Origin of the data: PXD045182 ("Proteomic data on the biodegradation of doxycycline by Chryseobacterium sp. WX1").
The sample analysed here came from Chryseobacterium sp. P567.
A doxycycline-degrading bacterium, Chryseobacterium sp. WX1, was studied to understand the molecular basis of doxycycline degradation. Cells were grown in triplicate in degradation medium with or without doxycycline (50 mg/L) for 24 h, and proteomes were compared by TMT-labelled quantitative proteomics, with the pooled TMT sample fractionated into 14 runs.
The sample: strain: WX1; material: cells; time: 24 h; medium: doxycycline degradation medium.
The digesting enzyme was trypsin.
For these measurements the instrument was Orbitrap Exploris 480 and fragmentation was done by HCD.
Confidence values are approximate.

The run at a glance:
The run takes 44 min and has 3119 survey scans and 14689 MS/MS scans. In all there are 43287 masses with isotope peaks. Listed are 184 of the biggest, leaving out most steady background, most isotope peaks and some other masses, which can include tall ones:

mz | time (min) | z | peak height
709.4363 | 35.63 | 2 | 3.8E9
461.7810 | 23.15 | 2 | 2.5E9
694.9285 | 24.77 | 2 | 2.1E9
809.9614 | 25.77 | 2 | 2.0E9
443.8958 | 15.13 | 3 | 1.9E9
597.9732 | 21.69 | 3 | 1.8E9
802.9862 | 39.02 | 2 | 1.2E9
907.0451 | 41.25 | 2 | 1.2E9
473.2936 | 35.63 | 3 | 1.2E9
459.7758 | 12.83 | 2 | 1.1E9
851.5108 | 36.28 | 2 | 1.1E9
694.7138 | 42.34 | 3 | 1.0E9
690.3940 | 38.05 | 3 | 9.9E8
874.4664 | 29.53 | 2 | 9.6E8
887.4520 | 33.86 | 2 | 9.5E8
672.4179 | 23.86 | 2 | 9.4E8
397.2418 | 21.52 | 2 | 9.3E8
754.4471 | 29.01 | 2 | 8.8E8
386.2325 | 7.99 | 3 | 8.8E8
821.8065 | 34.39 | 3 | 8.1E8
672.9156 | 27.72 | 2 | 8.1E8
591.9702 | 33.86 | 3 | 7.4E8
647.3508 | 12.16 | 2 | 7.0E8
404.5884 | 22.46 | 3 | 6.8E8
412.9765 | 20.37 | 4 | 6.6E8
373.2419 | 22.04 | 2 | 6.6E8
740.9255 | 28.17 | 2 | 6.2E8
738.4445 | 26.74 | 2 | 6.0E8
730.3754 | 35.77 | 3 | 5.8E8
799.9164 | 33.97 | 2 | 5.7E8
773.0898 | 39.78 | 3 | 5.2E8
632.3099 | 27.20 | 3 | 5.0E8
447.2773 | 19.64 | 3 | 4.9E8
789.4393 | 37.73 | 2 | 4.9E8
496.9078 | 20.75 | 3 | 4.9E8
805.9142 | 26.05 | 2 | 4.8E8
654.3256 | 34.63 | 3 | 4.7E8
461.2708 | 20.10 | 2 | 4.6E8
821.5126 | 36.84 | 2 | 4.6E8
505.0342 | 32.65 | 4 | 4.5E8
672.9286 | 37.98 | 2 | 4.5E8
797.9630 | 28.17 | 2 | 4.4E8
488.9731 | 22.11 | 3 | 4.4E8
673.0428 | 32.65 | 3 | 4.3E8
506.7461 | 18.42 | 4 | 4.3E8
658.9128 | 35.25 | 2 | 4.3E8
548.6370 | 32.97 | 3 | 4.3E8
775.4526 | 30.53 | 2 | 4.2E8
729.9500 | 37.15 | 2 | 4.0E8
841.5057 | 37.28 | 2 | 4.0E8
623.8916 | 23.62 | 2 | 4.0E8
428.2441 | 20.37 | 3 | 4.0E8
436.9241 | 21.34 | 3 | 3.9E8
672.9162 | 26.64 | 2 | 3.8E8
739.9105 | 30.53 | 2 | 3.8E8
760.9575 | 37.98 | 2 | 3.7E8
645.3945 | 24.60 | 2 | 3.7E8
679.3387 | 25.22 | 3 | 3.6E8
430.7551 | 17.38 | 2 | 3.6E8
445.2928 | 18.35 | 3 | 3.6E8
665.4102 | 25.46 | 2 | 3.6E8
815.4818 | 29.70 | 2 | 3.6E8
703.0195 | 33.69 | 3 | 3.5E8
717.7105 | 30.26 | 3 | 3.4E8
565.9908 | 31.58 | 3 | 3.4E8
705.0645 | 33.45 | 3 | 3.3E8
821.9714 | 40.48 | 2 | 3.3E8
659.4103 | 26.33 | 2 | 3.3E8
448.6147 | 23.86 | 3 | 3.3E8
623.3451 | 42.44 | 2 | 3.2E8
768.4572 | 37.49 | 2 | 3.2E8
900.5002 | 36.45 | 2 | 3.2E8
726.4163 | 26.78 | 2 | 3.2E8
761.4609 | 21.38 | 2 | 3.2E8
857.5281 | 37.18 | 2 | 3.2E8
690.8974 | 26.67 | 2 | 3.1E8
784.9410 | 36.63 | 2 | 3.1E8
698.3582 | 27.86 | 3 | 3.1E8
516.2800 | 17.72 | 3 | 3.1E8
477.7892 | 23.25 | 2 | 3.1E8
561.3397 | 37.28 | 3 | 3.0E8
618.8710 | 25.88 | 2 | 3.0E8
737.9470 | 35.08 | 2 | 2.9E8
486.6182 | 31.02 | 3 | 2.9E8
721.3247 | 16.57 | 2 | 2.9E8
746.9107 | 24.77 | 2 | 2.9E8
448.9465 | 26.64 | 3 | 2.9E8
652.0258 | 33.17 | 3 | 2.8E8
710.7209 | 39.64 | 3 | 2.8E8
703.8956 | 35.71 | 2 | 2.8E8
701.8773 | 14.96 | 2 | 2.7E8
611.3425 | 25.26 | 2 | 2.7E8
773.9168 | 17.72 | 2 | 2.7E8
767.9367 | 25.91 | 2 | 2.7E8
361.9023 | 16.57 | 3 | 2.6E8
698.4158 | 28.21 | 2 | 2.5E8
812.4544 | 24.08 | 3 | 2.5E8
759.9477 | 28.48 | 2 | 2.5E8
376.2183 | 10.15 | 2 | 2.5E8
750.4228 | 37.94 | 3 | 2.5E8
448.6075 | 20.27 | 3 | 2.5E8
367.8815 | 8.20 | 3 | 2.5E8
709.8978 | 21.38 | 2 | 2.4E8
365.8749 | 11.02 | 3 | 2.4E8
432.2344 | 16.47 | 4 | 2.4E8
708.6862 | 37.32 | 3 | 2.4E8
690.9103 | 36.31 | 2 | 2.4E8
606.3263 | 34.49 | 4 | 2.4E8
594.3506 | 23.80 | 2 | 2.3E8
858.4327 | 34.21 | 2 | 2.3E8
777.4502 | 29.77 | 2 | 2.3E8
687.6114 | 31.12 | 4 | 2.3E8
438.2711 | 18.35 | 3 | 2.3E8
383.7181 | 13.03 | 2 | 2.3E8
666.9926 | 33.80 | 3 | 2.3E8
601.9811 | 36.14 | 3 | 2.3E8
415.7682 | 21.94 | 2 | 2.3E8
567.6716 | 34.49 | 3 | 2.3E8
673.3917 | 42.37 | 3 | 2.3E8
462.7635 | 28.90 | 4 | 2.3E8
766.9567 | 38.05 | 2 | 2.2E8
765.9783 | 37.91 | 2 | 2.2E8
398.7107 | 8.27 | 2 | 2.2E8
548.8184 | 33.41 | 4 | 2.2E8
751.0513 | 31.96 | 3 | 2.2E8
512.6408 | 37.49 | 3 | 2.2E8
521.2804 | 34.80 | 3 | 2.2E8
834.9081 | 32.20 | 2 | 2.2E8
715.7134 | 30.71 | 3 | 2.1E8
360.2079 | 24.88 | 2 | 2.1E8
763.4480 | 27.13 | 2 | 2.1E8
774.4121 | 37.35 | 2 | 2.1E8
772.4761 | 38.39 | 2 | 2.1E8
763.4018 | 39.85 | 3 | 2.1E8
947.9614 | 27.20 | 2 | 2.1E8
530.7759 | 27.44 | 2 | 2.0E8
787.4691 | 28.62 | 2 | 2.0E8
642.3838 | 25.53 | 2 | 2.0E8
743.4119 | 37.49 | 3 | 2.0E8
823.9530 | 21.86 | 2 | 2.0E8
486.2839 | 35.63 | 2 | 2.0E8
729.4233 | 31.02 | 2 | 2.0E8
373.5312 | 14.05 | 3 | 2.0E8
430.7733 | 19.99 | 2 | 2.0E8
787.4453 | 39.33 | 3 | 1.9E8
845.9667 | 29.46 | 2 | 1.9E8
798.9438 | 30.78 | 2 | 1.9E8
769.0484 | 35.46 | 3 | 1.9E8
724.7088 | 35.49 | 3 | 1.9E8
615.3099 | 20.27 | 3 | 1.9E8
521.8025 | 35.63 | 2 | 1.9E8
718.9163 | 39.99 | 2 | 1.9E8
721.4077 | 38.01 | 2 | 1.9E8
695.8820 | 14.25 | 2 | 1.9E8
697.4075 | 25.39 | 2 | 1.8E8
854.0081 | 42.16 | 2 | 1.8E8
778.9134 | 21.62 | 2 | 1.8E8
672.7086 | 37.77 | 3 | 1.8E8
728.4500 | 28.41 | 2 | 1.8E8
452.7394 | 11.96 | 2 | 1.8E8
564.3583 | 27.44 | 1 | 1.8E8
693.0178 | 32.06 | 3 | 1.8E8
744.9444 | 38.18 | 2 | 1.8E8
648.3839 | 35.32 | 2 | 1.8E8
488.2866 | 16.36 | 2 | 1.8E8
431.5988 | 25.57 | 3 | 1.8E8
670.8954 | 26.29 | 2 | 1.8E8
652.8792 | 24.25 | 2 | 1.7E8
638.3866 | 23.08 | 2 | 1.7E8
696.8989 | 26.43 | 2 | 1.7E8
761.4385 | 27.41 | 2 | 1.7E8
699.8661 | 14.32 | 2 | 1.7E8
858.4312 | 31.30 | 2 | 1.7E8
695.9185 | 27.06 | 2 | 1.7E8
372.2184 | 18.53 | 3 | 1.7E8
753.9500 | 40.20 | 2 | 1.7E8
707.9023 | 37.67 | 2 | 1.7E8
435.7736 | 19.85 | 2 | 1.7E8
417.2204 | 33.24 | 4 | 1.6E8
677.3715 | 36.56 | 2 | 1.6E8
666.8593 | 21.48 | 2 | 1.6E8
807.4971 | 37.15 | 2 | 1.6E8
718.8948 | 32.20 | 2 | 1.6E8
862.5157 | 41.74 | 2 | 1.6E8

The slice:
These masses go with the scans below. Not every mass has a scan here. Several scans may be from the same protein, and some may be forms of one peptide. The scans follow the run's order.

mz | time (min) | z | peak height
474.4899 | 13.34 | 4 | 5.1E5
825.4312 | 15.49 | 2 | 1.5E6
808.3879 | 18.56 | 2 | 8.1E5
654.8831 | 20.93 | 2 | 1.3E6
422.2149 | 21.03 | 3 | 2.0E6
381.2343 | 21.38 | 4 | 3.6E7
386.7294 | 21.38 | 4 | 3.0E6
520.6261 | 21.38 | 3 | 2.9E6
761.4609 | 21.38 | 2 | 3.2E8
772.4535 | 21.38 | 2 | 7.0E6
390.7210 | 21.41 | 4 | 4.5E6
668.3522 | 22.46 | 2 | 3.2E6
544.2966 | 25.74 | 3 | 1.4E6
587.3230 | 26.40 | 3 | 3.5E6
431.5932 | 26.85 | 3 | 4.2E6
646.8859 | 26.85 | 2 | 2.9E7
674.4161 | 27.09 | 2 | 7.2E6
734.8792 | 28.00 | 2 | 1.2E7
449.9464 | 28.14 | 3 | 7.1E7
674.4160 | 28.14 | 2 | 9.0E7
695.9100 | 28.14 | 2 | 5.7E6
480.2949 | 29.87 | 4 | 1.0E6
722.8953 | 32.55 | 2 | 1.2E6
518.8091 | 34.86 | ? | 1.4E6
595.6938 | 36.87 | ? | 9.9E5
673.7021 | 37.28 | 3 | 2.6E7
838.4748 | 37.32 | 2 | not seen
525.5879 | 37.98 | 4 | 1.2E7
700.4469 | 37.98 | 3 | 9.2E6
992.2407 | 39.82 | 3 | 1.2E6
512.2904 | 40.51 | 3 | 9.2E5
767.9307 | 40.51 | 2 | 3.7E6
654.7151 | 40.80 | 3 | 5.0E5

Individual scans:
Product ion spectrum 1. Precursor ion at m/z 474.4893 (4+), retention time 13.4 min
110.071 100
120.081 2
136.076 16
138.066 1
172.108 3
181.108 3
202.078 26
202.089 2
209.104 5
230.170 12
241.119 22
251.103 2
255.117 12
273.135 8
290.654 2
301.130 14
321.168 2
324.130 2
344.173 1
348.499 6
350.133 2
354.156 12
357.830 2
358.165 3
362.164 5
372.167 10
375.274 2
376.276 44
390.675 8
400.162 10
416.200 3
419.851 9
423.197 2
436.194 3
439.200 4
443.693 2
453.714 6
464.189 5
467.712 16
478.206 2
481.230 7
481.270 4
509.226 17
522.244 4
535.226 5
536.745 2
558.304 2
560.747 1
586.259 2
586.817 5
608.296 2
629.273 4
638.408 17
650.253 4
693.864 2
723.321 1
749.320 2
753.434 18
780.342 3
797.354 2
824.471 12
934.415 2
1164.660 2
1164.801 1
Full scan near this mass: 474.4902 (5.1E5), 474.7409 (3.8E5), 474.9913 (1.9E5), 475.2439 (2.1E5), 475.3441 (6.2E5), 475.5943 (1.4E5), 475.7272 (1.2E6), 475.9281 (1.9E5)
Annotation: none
Likeliest peptide: no reliable match

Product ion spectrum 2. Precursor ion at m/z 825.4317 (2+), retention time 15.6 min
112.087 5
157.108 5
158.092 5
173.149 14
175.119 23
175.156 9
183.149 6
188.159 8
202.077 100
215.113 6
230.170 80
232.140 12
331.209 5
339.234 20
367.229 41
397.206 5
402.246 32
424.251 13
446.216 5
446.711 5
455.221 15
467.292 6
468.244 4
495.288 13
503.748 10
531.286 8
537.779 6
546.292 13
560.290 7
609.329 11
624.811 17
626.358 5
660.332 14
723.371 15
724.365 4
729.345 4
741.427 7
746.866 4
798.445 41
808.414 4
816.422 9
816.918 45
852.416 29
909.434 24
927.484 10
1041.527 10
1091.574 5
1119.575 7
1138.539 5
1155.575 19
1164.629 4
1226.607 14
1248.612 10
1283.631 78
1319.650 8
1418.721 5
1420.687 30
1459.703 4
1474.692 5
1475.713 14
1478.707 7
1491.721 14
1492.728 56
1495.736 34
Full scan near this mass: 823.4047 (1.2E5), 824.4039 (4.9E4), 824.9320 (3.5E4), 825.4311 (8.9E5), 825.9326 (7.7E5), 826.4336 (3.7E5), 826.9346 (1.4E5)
Annotation:
ion	m/z
imm(R-NH3)	112.09
y1-H2O	157.11
y1-NH3	158.09
y1	175.12
y2-NH3	215.11
tag ion	230.17
y2	232.14
y3	331.21
a1	339.23
b1	367.23
internal EGPI	397.21
y4	402.25
b2	424.25
b7-H2O²⁺	446.22
b7-NH3²⁺	446.71
b7²⁺	455.22
a3	467.29
b3	495.29
b8²⁺	503.75
y5	531.29
b9²⁺	560.29
b4	609.33
b10²⁺	624.81
y6-H2O	626.36
b11²⁺	660.33
b5	723.37
y7	741.43
y8	798.45
precursor-H2O²⁺	816.42
precursor-NH3²⁺	816.92
b6	852.42
b7	909.43
y9	927.48
y10	1041.53
a9	1091.57
b9	1119.58
y11-NH3	1138.54
y11	1155.58
y12	1226.61
b10	1248.61
y13	1283.63
b11	1319.65
b12	1418.72
Likeliest peptide: [TMT6plex]-HGANNEGPIEAVGR (prob. 0.99)

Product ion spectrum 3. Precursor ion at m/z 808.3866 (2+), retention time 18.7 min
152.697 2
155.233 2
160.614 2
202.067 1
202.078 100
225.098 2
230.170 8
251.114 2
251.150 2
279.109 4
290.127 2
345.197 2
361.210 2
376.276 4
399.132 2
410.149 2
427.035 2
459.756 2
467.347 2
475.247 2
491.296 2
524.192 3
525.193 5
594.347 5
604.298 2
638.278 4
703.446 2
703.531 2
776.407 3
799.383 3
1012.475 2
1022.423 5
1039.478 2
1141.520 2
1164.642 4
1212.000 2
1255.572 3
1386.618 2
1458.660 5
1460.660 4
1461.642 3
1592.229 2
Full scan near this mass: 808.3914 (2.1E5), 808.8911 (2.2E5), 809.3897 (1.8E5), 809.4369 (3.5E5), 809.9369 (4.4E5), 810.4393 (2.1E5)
Annotation:
ion	m/z
tag ion	230.17
b1	361.21
y1	376.28
b2	475.25
y3	594.35
b3	604.30
precursor-H2O²⁺	799.38
y7	1012.48
b7	1022.42
y8	1141.52
y9	1255.57
Likeliest peptide: [TMT6plex]-MNESESDSMK[TMT6plex] (prob. 0.65)

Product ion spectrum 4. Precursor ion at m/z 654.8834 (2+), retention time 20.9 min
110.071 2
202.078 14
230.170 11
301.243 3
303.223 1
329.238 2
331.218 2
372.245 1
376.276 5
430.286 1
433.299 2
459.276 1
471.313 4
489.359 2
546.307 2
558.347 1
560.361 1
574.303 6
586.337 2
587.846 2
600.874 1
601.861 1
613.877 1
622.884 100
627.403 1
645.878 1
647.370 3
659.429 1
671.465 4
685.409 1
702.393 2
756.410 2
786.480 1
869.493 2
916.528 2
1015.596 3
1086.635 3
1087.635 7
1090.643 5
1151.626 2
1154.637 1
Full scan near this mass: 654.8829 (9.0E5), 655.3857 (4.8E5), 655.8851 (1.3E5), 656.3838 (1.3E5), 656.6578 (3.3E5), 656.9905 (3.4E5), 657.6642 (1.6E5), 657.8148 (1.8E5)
Annotation:
ion	m/z
tag ion	230.17
a1	303.22
b1	331.22
y1	376.28
b2	459.28
y2	489.36
a3	546.31
b3	574.30
precursor-CH4SO²⁺	622.88
precursor-H2O²⁺	645.88
y4-CH4SO	671.47
b5-CH4SO	756.41
b6-CH4SO	869.49
Likeliest peptide: [TMT6plex]-TQDM[Oxidation]VLK[TMT6plex] (prob. 0.90)

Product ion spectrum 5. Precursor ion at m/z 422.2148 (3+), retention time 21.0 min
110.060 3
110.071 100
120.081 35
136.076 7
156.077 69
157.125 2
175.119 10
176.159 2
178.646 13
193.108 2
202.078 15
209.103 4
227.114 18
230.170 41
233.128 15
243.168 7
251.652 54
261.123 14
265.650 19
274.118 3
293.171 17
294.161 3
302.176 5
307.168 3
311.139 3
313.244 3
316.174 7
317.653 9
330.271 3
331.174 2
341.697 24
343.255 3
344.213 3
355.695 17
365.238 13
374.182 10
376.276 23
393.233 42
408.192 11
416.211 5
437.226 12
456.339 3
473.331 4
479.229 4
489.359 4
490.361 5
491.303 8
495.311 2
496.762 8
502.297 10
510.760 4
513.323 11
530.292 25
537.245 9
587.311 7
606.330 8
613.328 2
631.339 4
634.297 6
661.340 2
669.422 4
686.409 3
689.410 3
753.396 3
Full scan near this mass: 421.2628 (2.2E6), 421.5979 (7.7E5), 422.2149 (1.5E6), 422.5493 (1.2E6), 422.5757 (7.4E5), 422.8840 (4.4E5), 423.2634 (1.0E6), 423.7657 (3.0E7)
Annotation:
ion	m/z
imm(H)	110.07
imm(F)	120.08
imm(Y)	136.08
y1	156.08
y2-H2O	209.10
y2	227.11
tag ion	230.17
internal PY-CO	233.13
internal PY	261.12
b2²⁺	265.65
b3-H2O²⁺	307.17
internal YF	311.14
b3²⁺	316.17
y5²⁺	317.65
b4-H2O²⁺	355.70
a1	365.24
y3	374.18
b1	393.23
internal PYF	408.19
precursor-H2O³⁺	416.21
b5-H2O²⁺	437.23
internal PYFA	479.23
a2	502.30
b6-H2O²⁺	510.76
b2	530.29
y4	537.25
b3-H2O	613.33
b3	631.34
y5	634.30
Likeliest peptide: [TMT6plex]-YHTPYFAH (prob. 0.99)

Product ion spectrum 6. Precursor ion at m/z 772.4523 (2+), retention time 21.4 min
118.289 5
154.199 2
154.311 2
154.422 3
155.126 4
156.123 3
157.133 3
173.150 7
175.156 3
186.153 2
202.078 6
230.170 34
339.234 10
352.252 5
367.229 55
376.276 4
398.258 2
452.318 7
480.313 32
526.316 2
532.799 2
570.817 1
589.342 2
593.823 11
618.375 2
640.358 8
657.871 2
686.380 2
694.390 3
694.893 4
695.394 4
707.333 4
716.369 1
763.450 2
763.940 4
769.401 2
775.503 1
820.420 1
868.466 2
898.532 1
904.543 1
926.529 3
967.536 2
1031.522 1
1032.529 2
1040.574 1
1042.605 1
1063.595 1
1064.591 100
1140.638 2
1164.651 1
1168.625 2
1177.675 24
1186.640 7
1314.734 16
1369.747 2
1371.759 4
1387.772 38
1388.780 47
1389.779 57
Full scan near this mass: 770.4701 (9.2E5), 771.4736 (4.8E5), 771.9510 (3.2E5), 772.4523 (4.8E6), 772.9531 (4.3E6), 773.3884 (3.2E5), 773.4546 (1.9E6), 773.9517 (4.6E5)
Annotation:
ion	m/z
tag ion	230.17
a1	339.23
b1	367.23
y1	376.28
a2	452.32
b2	480.31
y7²⁺	532.80
y8²⁺	589.34
y3	618.38
precursor-H2O²⁺	763.45
precursor-NH3²⁺	763.94
y4	769.40
b5	775.50
y5	868.47
a6	898.53
b6	926.53
y6	967.54
b7	1040.57
y7	1064.59
a8	1140.64
b8	1168.63
y8	1177.68
Likeliest peptide: [TMT6plex]-HIPVVENQK[TMT6plex] plus a sodium ion in place of a proton (+21.982 Da), site not determined (prob. 0.90)

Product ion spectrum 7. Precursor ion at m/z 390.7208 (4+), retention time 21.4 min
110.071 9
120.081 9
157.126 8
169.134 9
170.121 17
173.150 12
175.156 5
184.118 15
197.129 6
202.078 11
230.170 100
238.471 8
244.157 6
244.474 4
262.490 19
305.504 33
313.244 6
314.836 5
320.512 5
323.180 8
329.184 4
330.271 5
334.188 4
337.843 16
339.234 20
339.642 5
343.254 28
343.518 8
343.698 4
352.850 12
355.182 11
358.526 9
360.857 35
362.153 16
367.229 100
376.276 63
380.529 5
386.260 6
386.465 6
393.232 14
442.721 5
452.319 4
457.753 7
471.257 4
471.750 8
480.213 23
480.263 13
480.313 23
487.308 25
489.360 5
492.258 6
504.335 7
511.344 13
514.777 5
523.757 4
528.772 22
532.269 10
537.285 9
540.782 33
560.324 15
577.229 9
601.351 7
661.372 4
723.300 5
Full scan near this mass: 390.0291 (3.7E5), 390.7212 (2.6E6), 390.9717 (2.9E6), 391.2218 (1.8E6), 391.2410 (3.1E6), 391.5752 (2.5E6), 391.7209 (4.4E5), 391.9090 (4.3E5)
Relative to scan 6, the neutral mass is about 15.96 Da heavier. Shared peaks include that scan's b1, b2 and y1. Shifted by that mass, divided by the ion's charge: scan 6's y7²⁺ to 540.78.
Annotation:
ion	m/z
imm(H)	110.07
b1²⁺	184.12
tag ion	230.17
y2-NH3²⁺	244.16
a1	339.23
b1	367.23
y1	376.28
precursor-NH3⁴⁺	386.47
y5²⁺	442.72
a2	452.32
b6²⁺	471.75
b2	480.31
y2-NH3	487.31
y6²⁺	492.26
y2	504.34
b7²⁺	528.77
y7-NH3²⁺	532.27
y7²⁺	540.78
internal PVVE[Cation:Ca]N	577.23
y3-NH3	601.35
Likeliest peptide: [TMT6plex]-HIPVVENQK[TMT6plex] with a calcium ion in place of two protons (+37.947 Da) (unlocalised) (prob. 0.90)

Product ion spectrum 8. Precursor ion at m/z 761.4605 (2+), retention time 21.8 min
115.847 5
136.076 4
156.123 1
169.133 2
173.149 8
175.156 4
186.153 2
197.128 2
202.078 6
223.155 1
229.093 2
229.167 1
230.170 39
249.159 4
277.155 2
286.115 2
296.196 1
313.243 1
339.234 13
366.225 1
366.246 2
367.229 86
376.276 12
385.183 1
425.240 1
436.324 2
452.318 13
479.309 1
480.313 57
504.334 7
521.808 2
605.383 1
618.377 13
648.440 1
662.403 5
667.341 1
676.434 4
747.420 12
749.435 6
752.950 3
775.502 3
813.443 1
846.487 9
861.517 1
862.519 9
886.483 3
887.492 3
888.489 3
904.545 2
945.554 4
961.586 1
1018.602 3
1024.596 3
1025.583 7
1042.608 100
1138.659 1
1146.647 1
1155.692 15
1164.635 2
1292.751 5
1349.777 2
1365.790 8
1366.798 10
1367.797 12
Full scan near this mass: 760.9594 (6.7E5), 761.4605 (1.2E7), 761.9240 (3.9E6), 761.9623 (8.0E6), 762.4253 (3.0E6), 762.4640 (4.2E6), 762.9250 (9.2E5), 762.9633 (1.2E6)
Against scan 6, the neutral mass is about 21.98 Da lighter. The peaks in common include that scan's b1, b2, b5, y1 and y3. Moved by the same mass: that scan's b6 to 904.55, b8 to 1146.65, y4 to 747.42, y5 to 846.49, y6 to 945.55.
Annotation:
ion	m/z
internal PV-CO	169.13
internal PV	197.13
tag ion	230.17
internal PVV	296.20
a1	339.23
b1	367.23
y1	376.28
internal PVVE	425.24
a2	452.32
b2	480.31
y2	504.33
y7²⁺	521.81
y3	618.38
a4	648.44
internal PVVENQ	667.34
b4	676.43
y4	747.42
precursor-NH3²⁺	752.95
b5	775.50
y5	846.49
b6	904.55
y6	945.55
y7-H2O	1024.60
y7-NH3	1025.58
y7	1042.61
y8-NH3	1138.66
b8	1146.65
y8	1155.69
Likeliest peptide: [TMT6plex]-HIPVVENQK[TMT6plex] (prob. 0.99)

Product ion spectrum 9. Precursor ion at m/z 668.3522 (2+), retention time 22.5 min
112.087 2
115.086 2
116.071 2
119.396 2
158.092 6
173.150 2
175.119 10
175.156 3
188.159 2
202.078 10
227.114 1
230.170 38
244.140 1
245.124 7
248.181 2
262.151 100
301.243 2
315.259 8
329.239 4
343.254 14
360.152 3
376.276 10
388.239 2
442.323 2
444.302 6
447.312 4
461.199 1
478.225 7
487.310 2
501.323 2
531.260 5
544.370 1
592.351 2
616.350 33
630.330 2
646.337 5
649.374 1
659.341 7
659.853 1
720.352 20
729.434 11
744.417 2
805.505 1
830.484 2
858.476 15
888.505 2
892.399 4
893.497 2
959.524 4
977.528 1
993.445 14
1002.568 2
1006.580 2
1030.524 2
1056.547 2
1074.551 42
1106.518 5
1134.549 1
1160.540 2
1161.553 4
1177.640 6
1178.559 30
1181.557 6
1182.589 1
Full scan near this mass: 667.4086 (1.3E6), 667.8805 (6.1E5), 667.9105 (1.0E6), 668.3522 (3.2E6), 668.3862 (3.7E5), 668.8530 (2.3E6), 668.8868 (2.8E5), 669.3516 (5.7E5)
Annotation:
ion	m/z
imm(R-NH3)	112.09
y1-NH3	158.09
y1	175.12
tag ion	230.17
y2-H2O	244.14
y2-NH3	245.12
y2	262.15
a1	315.26
b1	343.25
y3-NH3	360.15
b2	444.30
y4-NH3	461.20
y4	478.23
b3	501.32
b4	616.35
precursor-H2O²⁺	659.34
y6	720.35
b5	729.43
a6	830.48
b6	858.48
y8	892.40
b7	959.52
y9	993.45
b8-H2O	1056.55
b8	1074.55
Likeliest peptide: [TMT6plex]-LTGDLETDSR (prob. 0.99)

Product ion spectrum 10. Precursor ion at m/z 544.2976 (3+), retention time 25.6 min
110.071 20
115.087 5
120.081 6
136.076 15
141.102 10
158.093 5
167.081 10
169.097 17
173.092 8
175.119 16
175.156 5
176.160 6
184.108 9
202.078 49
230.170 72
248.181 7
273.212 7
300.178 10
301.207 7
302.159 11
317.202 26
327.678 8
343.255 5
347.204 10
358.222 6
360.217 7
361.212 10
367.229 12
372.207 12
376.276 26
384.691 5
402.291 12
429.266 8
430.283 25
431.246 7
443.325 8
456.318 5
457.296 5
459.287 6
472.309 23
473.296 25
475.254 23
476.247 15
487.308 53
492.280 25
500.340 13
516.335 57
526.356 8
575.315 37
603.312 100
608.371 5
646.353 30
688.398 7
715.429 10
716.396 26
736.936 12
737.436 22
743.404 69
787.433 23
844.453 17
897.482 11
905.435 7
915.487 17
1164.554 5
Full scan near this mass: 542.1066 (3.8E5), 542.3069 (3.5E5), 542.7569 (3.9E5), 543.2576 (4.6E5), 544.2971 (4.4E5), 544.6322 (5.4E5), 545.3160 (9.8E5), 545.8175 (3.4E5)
Annotation:
ion	m/z
y1-NH3	158.09
y1	175.12
tag ion	230.17
y3	347.20
b1	361.21
y7²⁺	372.21
b2	475.25
y4	476.25
y5	575.32
b3	603.31
y6	646.35
a4	688.40
b4	716.40
y7	743.40
b5	787.43
y8	844.45
y9-H2O	897.48
y9	915.49
Likeliest peptide: [TMT6plex]-MNQIATPAVETAR (prob. 0.99)

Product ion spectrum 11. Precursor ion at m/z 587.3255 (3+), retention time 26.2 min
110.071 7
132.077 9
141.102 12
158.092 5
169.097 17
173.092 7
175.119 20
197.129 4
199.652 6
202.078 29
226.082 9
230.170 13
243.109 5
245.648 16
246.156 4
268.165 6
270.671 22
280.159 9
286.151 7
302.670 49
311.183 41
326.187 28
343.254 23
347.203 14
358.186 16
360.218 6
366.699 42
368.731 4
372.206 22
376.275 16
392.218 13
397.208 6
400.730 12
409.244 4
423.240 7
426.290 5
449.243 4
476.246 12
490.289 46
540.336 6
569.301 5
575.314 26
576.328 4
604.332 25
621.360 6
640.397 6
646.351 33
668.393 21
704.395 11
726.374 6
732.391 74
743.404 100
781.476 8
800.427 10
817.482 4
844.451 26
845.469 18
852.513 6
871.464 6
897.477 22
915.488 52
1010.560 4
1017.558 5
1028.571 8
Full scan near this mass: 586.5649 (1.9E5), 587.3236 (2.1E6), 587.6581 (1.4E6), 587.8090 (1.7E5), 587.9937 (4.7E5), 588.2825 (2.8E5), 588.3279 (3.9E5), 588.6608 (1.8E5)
Relative to scan 10, this peptide measures about 129.08 Da heavier. Shared peaks include scan 10's y3, y4, y5, y6, y7, y7²⁺, y8 and y9. Shifted by that mass: scan 10's b1 to 490.29 (b2 here), b2 to 604.33 (b3 here), b3 to 732.39 (b4 here), b4 to 845.47 (b5 here).
Annotation:
ion	m/z
internal PA-CO	141.10
y1-NH3	158.09
internal PA	169.10
internal AT	173.09
y1	175.12
tag ion	230.17
internal NQ	243.11
y2	246.16
internal PAV	268.17
b1	343.25
y3	347.20
y7²⁺	372.21
internal PAVE	397.21
b2-CH4SO	426.29
y9-H2O²⁺	449.24
y4	476.25
b2	490.29
b3-CH4SO	540.34
y5	575.31
b3	604.33
y6	646.35
b4-CH4SO	668.39
a4	704.40
y7-NH3	726.37
b4	732.39
y7	743.40
b5-CH4SO	781.48
a5	817.48
y8	844.45
b5	845.47
b6-CH4SO	852.51
y9-H2O	897.48
y9	915.49
y10-H2O	1010.56
b7	1017.56
y10	1028.57
Likeliest peptide: [TMT6plex]-LM[Oxidation]NQIATPAVETAR (prob. 0.99)

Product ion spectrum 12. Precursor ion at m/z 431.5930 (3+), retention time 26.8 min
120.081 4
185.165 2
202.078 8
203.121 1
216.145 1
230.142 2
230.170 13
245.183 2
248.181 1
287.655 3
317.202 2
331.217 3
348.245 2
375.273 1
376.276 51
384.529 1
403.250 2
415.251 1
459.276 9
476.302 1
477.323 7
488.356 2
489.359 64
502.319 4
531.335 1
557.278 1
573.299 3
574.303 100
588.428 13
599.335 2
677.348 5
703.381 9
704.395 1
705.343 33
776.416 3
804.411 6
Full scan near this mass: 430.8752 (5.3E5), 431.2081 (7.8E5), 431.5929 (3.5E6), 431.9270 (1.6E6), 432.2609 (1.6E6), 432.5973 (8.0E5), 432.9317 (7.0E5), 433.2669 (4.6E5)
Compared with scan 4, the neutral mass is about 16.00 Da lighter. Shared peaks include scan 4's b1, b2, b3, y1 and y2.
Annotation:
ion	m/z
tag ion	230.17
y2²⁺	245.18
b1	331.22
y1	376.28
b2	459.28
y2	489.36
b3-NH3	557.28
b3	574.30
y3	588.43
a4	677.35
b4	705.34
a5	776.42
b5	804.41
Likeliest peptide: [TMT6plex]-TQDMVLK[TMT6plex] (prob. 0.99)

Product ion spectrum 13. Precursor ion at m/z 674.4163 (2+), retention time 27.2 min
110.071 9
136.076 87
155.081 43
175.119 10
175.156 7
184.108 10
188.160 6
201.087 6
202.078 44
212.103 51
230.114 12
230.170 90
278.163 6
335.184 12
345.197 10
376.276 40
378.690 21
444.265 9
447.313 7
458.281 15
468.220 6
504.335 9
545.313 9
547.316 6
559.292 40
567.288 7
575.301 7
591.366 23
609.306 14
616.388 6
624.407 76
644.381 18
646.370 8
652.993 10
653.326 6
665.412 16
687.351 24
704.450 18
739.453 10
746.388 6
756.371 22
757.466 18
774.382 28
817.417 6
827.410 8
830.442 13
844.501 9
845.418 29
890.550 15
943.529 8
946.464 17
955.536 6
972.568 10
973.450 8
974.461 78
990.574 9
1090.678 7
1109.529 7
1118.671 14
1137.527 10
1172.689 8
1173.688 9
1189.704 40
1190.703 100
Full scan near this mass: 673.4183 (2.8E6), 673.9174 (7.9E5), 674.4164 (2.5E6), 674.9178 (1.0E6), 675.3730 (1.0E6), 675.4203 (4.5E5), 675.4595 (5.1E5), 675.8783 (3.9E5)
Annotation:
ion	m/z
tag ion	230.17
y1	376.28
y2	447.31
precursor-H2O²⁺	665.41
b7-NH3	955.54
b7	972.57
Likeliest peptide: [TMT6plex]-STIEQLAK[TMT6plex] (prob. 0.45)

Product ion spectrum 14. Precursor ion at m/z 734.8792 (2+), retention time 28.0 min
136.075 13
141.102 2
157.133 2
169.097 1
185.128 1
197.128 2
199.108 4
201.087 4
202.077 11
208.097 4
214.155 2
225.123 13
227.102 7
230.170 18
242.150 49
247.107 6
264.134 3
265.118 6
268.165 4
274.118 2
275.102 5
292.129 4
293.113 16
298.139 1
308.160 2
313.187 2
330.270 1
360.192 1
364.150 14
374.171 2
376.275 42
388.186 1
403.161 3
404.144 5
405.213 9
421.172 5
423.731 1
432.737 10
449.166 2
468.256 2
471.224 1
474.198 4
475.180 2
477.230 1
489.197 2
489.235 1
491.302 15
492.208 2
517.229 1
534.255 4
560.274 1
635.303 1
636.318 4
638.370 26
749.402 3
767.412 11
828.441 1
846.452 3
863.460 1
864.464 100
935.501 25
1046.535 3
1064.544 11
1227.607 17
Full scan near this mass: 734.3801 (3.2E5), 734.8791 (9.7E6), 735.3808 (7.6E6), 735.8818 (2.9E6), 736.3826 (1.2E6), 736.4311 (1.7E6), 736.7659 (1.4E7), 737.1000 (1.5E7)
Annotation:
ion	m/z
imm(Y)	136.08
internal AP-CO	141.10
internal AP	169.10
internal PE-CO	199.11
internal EA	201.09
a2	214.16
b2-NH3	225.12
internal PE	227.10
tag ion	230.17
b2	242.15
internal QY-CO	264.13
internal YE-CO	265.12
internal YE-H2O	275.10
internal QY	292.13
internal YE	293.11
internal EAP	298.14
internal YEA	364.15
internal PEF	374.17
y1	376.28
b3-NH3	388.19
internal QYE-H2O	403.16
b3	405.21
internal QYE	421.17
y5-H2O²⁺	423.73
y5²⁺	432.74
y6²⁺	468.26
internal PEFD	489.20
y2	491.30
internal QYEA	492.21
b4-NH3	517.23
b4	534.26
y3	638.37
y4-H2O	749.40
y4	767.41
y5-H2O	846.45
y5	864.46
y6	935.50
y7-H2O	1046.54
y7	1064.54
y8	1227.61
Likeliest peptide: LQYEAPEFDK[TMT6plex] (prob. 0.99)

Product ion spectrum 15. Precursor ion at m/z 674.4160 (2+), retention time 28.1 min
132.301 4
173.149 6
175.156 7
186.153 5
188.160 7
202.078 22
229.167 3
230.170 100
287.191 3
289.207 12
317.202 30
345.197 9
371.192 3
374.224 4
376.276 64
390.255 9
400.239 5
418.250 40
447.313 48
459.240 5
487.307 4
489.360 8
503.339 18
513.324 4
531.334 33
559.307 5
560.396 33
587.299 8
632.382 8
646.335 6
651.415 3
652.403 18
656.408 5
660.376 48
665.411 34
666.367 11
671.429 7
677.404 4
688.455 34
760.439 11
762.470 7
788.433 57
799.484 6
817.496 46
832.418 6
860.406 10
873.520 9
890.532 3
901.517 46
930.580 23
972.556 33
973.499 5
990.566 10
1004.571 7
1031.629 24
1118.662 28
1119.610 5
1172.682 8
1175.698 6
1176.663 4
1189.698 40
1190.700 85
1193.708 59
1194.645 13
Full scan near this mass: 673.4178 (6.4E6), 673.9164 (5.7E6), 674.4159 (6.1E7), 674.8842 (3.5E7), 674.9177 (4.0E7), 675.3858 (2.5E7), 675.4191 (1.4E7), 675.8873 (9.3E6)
Annotation:
ion	m/z
tag ion	230.17
a1	289.21
b1	317.20
internal IEQ	371.19
y1	376.28
a2	390.26
b2-H2O	400.24
b2	418.25
y2	447.31
a3	503.34
b3-H2O	513.32
b3	531.33
y3	560.40
a4	632.38
b4	660.38
precursor-H2O²⁺	665.41
y4-NH3	671.43
y4	688.46
a5	760.44
b5	788.43
y5-H2O	799.48
y5	817.50
a6	873.52
b6	901.52
y6	930.58
b7	972.56
y7	1031.63
Likeliest peptide: [TMT6plex]-STIEQLAK[TMT6plex] (prob. 0.99)

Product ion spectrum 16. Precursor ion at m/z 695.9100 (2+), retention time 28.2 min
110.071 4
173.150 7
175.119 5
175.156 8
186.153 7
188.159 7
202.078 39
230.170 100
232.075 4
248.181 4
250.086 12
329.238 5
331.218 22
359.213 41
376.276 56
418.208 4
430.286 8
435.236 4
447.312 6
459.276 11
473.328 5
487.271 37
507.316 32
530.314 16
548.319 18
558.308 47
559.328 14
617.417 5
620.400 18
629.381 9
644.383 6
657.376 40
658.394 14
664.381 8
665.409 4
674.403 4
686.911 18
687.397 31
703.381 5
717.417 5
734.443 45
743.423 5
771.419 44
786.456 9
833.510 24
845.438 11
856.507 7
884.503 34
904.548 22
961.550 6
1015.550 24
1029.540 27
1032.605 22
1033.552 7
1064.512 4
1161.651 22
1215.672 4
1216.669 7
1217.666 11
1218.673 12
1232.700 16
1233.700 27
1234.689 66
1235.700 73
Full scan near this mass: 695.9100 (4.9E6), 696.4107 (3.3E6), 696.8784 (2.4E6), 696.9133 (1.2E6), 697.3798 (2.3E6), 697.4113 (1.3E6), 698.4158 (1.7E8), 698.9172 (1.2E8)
Annotation:
ion	m/z
tag ion	230.17
a1	331.22
b1	359.21
y1	376.28
a2	459.28
b2	487.27
y2	507.32
a3	530.31
b3	558.31
y3	620.40
a4	629.38
b4	657.38
precursor-H2O²⁺	686.91
precursor-NH3²⁺	687.40
y4-NH3	717.42
y4	734.44
a5	743.42
b5	771.42
y5	833.51
a6	856.51
b6	884.50
y6	904.55
b7	1015.55
y7	1032.61
Likeliest peptide: [TMT6plex]-EQAVNLMK[TMT6plex] (prob. 0.99)

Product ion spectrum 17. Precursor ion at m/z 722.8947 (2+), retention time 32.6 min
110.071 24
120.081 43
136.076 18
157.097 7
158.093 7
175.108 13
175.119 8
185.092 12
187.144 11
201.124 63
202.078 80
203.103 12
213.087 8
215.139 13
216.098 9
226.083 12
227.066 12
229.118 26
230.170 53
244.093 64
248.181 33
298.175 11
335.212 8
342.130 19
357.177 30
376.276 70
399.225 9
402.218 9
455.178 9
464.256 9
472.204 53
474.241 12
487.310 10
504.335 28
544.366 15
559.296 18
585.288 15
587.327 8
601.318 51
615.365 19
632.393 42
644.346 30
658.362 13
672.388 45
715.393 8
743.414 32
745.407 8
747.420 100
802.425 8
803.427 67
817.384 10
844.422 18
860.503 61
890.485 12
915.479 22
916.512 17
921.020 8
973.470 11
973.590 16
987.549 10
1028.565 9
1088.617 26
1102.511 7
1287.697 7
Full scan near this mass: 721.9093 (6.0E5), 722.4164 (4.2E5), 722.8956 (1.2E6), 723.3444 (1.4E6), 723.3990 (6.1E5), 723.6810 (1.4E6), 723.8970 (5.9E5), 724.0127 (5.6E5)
Annotation:
ion	m/z
a2	201.12
b2	229.12
tag ion	230.17
b3	357.18
y1	376.28
b4-NH3	455.18
b4	472.20
y2-NH3	487.31
y2	504.34
b5	585.29
y3-NH3	615.37
y3	632.39
y4	747.42
y5	860.50
y6	973.59
y7	1088.62
Likeliest peptide: DIQDLIDQQK[TMT6plex] (prob. 0.99)

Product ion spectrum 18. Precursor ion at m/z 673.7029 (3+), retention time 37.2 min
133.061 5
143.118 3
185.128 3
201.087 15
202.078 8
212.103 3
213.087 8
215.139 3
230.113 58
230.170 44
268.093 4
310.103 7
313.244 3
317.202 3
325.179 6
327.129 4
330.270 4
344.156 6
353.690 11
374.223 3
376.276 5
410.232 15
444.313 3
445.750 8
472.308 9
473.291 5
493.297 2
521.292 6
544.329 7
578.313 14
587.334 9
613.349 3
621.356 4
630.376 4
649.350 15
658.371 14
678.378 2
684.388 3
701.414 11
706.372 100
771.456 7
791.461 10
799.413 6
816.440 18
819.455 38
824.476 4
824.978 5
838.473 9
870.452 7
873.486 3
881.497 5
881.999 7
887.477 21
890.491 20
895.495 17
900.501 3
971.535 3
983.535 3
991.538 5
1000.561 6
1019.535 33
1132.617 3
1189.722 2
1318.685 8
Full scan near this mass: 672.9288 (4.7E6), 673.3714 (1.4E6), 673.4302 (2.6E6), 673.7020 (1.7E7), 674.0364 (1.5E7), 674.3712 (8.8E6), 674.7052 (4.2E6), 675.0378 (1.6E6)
Annotation:
ion	m/z
y1	133.06
internal LA	185.13
internal AE	201.09
y2-H2O	212.10
y2-NH3	213.09
y2	230.11
tag ion	230.17
b1	317.20
y3-NH3	327.13
y3	344.16
b2	374.22
internal K[TMT6plex]N-CO	444.31
internal K[TMT6plex]N	472.31
internal DK[TMT6plex]	473.29
a3	493.30
b3	521.29
internal ADK[TMT6plex]	544.33
b4	578.31
internal DK[TMT6plex]N	587.33
a5	621.36
b5	649.35
internal ADK[TMT6plex]N	658.37
a6	678.38
y4-NH3	684.39
y4	701.41
b6	706.37
a7	791.46
y5-NH3	799.41
y5	816.44
b7	819.46
b13²⁺	838.47
y6-NH3	870.45
y6	887.48
b8	890.49
b14²⁺	895.50
y7-NH3	983.54
a9	991.54
y7	1000.56
b9	1019.54
b10	1132.62
b12	1318.69
Likeliest peptide: [TMT6plex]-SGFGAGLAELADK[TMT6plex]NPN (prob. 0.99)

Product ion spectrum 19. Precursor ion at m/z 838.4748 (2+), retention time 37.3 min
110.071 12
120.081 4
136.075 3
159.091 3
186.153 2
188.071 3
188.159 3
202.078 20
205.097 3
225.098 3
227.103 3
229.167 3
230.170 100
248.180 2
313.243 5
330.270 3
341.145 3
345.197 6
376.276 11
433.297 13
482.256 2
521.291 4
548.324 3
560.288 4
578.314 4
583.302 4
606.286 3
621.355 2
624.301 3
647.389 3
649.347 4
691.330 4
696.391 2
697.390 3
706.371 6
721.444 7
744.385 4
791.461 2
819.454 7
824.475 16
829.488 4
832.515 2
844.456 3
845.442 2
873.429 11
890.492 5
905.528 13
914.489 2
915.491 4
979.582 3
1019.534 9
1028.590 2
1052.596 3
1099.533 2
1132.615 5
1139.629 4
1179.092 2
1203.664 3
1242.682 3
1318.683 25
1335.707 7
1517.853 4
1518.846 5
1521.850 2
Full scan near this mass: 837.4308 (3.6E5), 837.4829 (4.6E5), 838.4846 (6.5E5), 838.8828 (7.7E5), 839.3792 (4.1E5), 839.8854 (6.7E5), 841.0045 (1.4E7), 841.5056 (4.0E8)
Annotation:
ion	m/z
imm(F)	120.08
tag ion	230.17
y1	376.28
b3	521.29
b4	578.31
a5	621.36
b5	649.35
b6	706.37
a7	791.46
b7	819.45
b8	890.49
b9	1019.53
b10	1132.62
b11	1203.66
Likeliest peptide: [TMT6plex]-SGFGAGLAELAD[Dehydrated]K[TMT6plex] (prob. 0.40)

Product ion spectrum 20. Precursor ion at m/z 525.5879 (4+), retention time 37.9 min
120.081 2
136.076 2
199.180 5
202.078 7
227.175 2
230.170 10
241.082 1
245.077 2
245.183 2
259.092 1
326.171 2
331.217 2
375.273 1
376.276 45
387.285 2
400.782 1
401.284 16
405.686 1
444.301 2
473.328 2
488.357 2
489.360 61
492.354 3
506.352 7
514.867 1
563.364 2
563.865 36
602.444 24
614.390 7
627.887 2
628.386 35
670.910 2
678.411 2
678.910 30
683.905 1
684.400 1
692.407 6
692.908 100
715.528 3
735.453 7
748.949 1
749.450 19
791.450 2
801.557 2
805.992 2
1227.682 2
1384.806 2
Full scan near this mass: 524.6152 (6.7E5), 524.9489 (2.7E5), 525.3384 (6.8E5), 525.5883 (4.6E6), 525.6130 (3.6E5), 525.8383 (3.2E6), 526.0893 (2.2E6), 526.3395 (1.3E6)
Annotation:
ion	m/z
internal II-CO	199.18
internal II	227.18
tag ion	230.17
internal EE-H2O	241.08
internal DE	245.08
y2²⁺	245.18
internal EE	259.09
internal PLD	326.17
b1	331.22
y1	376.28
b3²⁺	401.28
b2	444.30
y2	489.36
b5²⁺	506.35
b6²⁺	563.87
y3	602.44
b7²⁺	628.39
b8-H2O²⁺	683.91
b8-NH3²⁺	684.40
b8²⁺	692.91
y4	715.53
b9²⁺	749.45
b3	801.56
b10²⁺	805.99
b8	1384.81
Likeliest peptide: [TMT6plex]-TIK[TMT6plex]PLDEEIILK[TMT6plex] (prob. 0.99)

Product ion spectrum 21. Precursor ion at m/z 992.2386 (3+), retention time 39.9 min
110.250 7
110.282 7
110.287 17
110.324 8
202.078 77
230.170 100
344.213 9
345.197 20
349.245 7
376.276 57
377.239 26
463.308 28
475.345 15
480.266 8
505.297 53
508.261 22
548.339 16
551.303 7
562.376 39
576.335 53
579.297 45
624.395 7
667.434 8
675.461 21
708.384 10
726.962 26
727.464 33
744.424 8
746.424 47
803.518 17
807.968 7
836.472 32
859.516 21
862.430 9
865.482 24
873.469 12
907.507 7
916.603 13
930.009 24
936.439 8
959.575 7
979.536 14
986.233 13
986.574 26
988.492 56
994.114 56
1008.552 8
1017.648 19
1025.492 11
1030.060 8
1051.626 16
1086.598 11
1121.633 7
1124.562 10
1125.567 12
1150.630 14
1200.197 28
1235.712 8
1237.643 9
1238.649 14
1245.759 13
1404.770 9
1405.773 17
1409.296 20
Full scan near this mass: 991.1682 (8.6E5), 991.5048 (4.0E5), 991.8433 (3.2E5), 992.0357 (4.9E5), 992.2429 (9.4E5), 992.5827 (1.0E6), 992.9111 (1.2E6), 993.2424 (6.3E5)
Annotation:
ion	m/z
tag ion	230.17
a1	349.25
y1	376.28
b1	377.24
y2	475.35
b2	505.30
a3	548.34
y3	562.38
b3	576.34
y4	675.46
b5	744.42
y5	803.52
b11²⁺	807.97
b12²⁺	865.48
b6	873.47
y6	916.60
b13²⁺	930.01
b14²⁺	979.54
precursor-H2O³⁺	986.23
precursor-NH3³⁺	986.57
b7	988.49
y14²⁺	994.11
y7	1017.65
b15²⁺	1030.06
y15²⁺	1051.63
b16²⁺	1086.60
b17²⁺	1150.63
y18²⁺	1200.20
y19²⁺	1235.71
y9	1245.76
Likeliest peptide: [TMT6plex]-FQAPAEN[Deamidated]GVIK[TMT6plex]DEVTLQISVK[TMT6plex] (prob. 0.99)

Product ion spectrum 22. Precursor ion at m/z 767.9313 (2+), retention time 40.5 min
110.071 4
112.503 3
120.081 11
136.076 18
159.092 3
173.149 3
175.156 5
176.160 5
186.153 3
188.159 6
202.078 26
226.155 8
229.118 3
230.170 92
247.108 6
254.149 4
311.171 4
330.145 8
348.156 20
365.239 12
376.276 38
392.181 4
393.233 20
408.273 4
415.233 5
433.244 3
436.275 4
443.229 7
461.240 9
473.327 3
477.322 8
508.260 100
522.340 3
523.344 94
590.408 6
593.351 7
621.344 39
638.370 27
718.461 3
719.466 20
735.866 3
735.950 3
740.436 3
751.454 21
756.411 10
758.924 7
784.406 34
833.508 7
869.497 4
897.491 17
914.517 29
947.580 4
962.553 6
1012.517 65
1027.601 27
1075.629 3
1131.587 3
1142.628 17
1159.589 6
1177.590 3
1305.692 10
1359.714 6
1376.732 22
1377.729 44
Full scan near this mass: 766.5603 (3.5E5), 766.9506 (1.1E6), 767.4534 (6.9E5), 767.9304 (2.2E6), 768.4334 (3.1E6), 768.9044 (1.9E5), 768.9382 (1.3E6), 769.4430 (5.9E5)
Annotation:
ion	m/z
imm(F)	120.08
imm(Y)	136.08
internal DI	229.12
tag ion	230.17
a1	365.24
y1	376.28
internal DIY	392.18
b1	393.23
b2	508.26
y2	523.34
a3	593.35
b3	621.34
y3	638.37
y4	751.45
a4	756.41
precursor-H2O²⁺	758.92
b4	784.41
a5	869.50
b5	897.49
y5	914.52
b6	1012.52
y6	1027.60
a7	1131.59
y7	1142.63
b7	1159.59
Likeliest peptide: [TMT6plex]-YDIYLDFK[TMT6plex] (prob. 0.99)

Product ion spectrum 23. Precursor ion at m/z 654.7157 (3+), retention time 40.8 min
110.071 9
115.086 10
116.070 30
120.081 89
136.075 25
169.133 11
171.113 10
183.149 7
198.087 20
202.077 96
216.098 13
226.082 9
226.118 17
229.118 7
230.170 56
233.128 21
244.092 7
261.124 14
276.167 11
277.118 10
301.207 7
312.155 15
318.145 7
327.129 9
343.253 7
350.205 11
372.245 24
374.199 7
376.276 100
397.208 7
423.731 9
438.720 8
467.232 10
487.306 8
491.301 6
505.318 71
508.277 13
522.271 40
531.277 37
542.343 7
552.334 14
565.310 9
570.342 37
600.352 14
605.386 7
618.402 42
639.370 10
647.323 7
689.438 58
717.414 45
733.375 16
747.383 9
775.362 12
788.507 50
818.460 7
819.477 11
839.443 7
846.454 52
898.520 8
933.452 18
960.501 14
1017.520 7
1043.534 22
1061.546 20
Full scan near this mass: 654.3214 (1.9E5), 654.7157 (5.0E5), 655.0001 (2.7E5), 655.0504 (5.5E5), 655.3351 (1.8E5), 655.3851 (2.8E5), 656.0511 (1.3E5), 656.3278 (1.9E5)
Annotation:
ion	m/z
imm(F)	120.08
internal VA	171.11
internal NT-H2O	198.09
internal NT	216.10
internal EN-H2O	226.08
tag ion	230.17
internal EN	244.09
internal FE	277.12
b1	301.21
b2	372.25
y1	376.28
y2-H2O	487.31
y2	505.32
b4-H2O	552.33
b4	570.34
y3	618.40
y4	689.44
b5	717.41
y5	788.51
a6	818.46
b6	846.45
b7	960.50
b8-H2O	1043.53
b8	1061.55
Likeliest peptide: [TMT6plex]-AAPTFENTIVALEK[TMT6plex] (prob. 0.99)

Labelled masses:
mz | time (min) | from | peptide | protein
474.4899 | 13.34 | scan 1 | no label | -
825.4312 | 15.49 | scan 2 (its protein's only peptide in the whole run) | [TMT6plex]-HGANNEGPIEAVGR | Glycoside hydrolase family 92 protein (A0A411DRB9) (rests on one peptide)
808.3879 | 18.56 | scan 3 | [TMT6plex]-MNESESDSMK[TMT6plex] (uncertain) | recQ, if the peptide is right
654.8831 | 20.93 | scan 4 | [TMT6plex]-TQDM[Oxidation]VLK[TMT6plex] | recQ
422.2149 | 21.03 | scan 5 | [TMT6plex]-YHTPYFAH | M3 family peptidase (A0A411DPH5)
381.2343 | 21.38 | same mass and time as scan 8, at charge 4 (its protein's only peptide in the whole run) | [TMT6plex]-HIPVVENQK[TMT6plex] | CBS domain-containing protein (A0A411DHM5) (rests on one peptide)
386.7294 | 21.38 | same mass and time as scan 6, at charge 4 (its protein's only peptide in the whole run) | [TMT6plex]-HIPVVENQK[TMT6plex] + a sodium ion in place of a proton (+21.982 Da) (site open) | CBS domain-containing protein (A0A411DHM5) (rests on one peptide)
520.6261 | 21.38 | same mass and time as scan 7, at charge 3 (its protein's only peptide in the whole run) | [TMT6plex]-HIPVVENQK[TMT6plex], carrying a calcium ion in place of two protons (+37.947 Da) at an undetermined site | CBS domain-containing protein (A0A411DHM5) (rests on one peptide)
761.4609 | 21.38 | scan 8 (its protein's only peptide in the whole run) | [TMT6plex]-HIPVVENQK[TMT6plex] | CBS domain-containing protein (A0A411DHM5) (rests on one peptide)
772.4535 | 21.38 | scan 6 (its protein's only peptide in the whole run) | [TMT6plex]-HIPVVENQK[TMT6plex] with a sodium ion in place of a proton (+21.982 Da) (unlocalised) | CBS domain-containing protein (A0A411DHM5) (rests on one peptide)
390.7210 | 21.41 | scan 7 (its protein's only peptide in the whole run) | [TMT6plex]-HIPVVENQK[TMT6plex] plus a calcium ion in place of two protons (+37.947 Da), site not determined | CBS domain-containing protein (A0A411DHM5) (rests on one peptide)
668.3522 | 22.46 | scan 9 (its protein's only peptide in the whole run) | [TMT6plex]-LTGDLETDSR | Carboxypeptidase regulatory-like domain-containing protein (A0A411DU76) (rests on one peptide)
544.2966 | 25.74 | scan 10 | [TMT6plex]-MNQIATPAVETAR | M3 family peptidase (A0A411DPH5)
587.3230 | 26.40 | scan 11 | [TMT6plex]-LM[Oxidation]NQIATPAVETAR | M3 family peptidase (A0A411DPH5)
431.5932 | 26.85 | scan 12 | [TMT6plex]-TQDMVLK[TMT6plex] | recQ
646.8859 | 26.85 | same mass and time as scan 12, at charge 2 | [TMT6plex]-TQDMVLK[TMT6plex] | recQ
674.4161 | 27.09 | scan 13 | [TMT6plex]-STIEQLAK[TMT6plex] (only a guess) | M3 family peptidase (A0A411DPH5), if the peptide is right
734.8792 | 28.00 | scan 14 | LQYEAPEFDK[TMT6plex] | M3 family peptidase (A0A411DPH5)
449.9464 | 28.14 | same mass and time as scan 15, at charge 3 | [TMT6plex]-STIEQLAK[TMT6plex] | M3 family peptidase (A0A411DPH5)
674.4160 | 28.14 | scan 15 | [TMT6plex]-STIEQLAK[TMT6plex] | M3 family peptidase (A0A411DPH5)
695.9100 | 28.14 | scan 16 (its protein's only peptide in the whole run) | [TMT6plex]-EQAVNLMK[TMT6plex] | Iminophenyl-pyruvate dimer synthase domain-containing protein (A0A411DHI5) (rests on one peptide)
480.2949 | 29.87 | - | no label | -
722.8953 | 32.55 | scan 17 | DIQDLIDQQK[TMT6plex] | M3 family peptidase (A0A411DPH5)
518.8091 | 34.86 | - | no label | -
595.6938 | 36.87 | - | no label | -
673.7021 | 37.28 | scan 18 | [TMT6plex]-SGFGAGLAELADK[TMT6plex]NPN | Transketolase (A0A0N0IV66)
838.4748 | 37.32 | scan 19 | [TMT6plex]-SGFGAGLAELAD[Dehydrated]K[TMT6plex] (only a guess) | Transketolase (A0A0N0IV66), if the peptide is right
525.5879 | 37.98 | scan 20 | [TMT6plex]-TIK[TMT6plex]PLDEEIILK[TMT6plex] | Transketolase (A0A0N0IV66)
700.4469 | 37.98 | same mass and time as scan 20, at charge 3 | [TMT6plex]-TIK[TMT6plex]PLDEEIILK[TMT6plex] | Transketolase (A0A0N0IV66)
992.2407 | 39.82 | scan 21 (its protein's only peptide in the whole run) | [TMT6plex]-FQAPAEN[Deamidated]GVIK[TMT6plex]DEVTLQISVK[TMT6plex] | YceI family protein (A0A411DQ44) (rests on one peptide)
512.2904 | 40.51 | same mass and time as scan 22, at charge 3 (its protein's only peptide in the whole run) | [TMT6plex]-YDIYLDFK[TMT6plex] | PASTA domain-containing protein (A0A411DSC3) (rests on one peptide)
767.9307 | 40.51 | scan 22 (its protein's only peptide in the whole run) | [TMT6plex]-YDIYLDFK[TMT6plex] | PASTA domain-containing protein (A0A411DSC3) (rests on one peptide)
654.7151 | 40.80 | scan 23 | [TMT6plex]-AAPTFENTIVALEK[TMT6plex] | M3 family peptidase (A0A411DPH5)

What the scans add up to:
- Scans 5, 10, 11, 14, 15, 17 and 23: 7 peptides of M3 family peptidase (EU348_13950, A0A411DPH5, Chryseobacterium indologenes). These scans cover residues 49-58, 87-100, 292-299, 332-345, 350-359 and 627-634 of its 713 residues. Scan 13 may belong here too.
- Scans 18 and 20: 2 peptides of Transketolase (AOB46_15695, A0A0N0IV66, Chryseobacterium indologenes). These scans cover residues 13-28 and 229-240 of its 315 residues. Scan 19 may belong here too.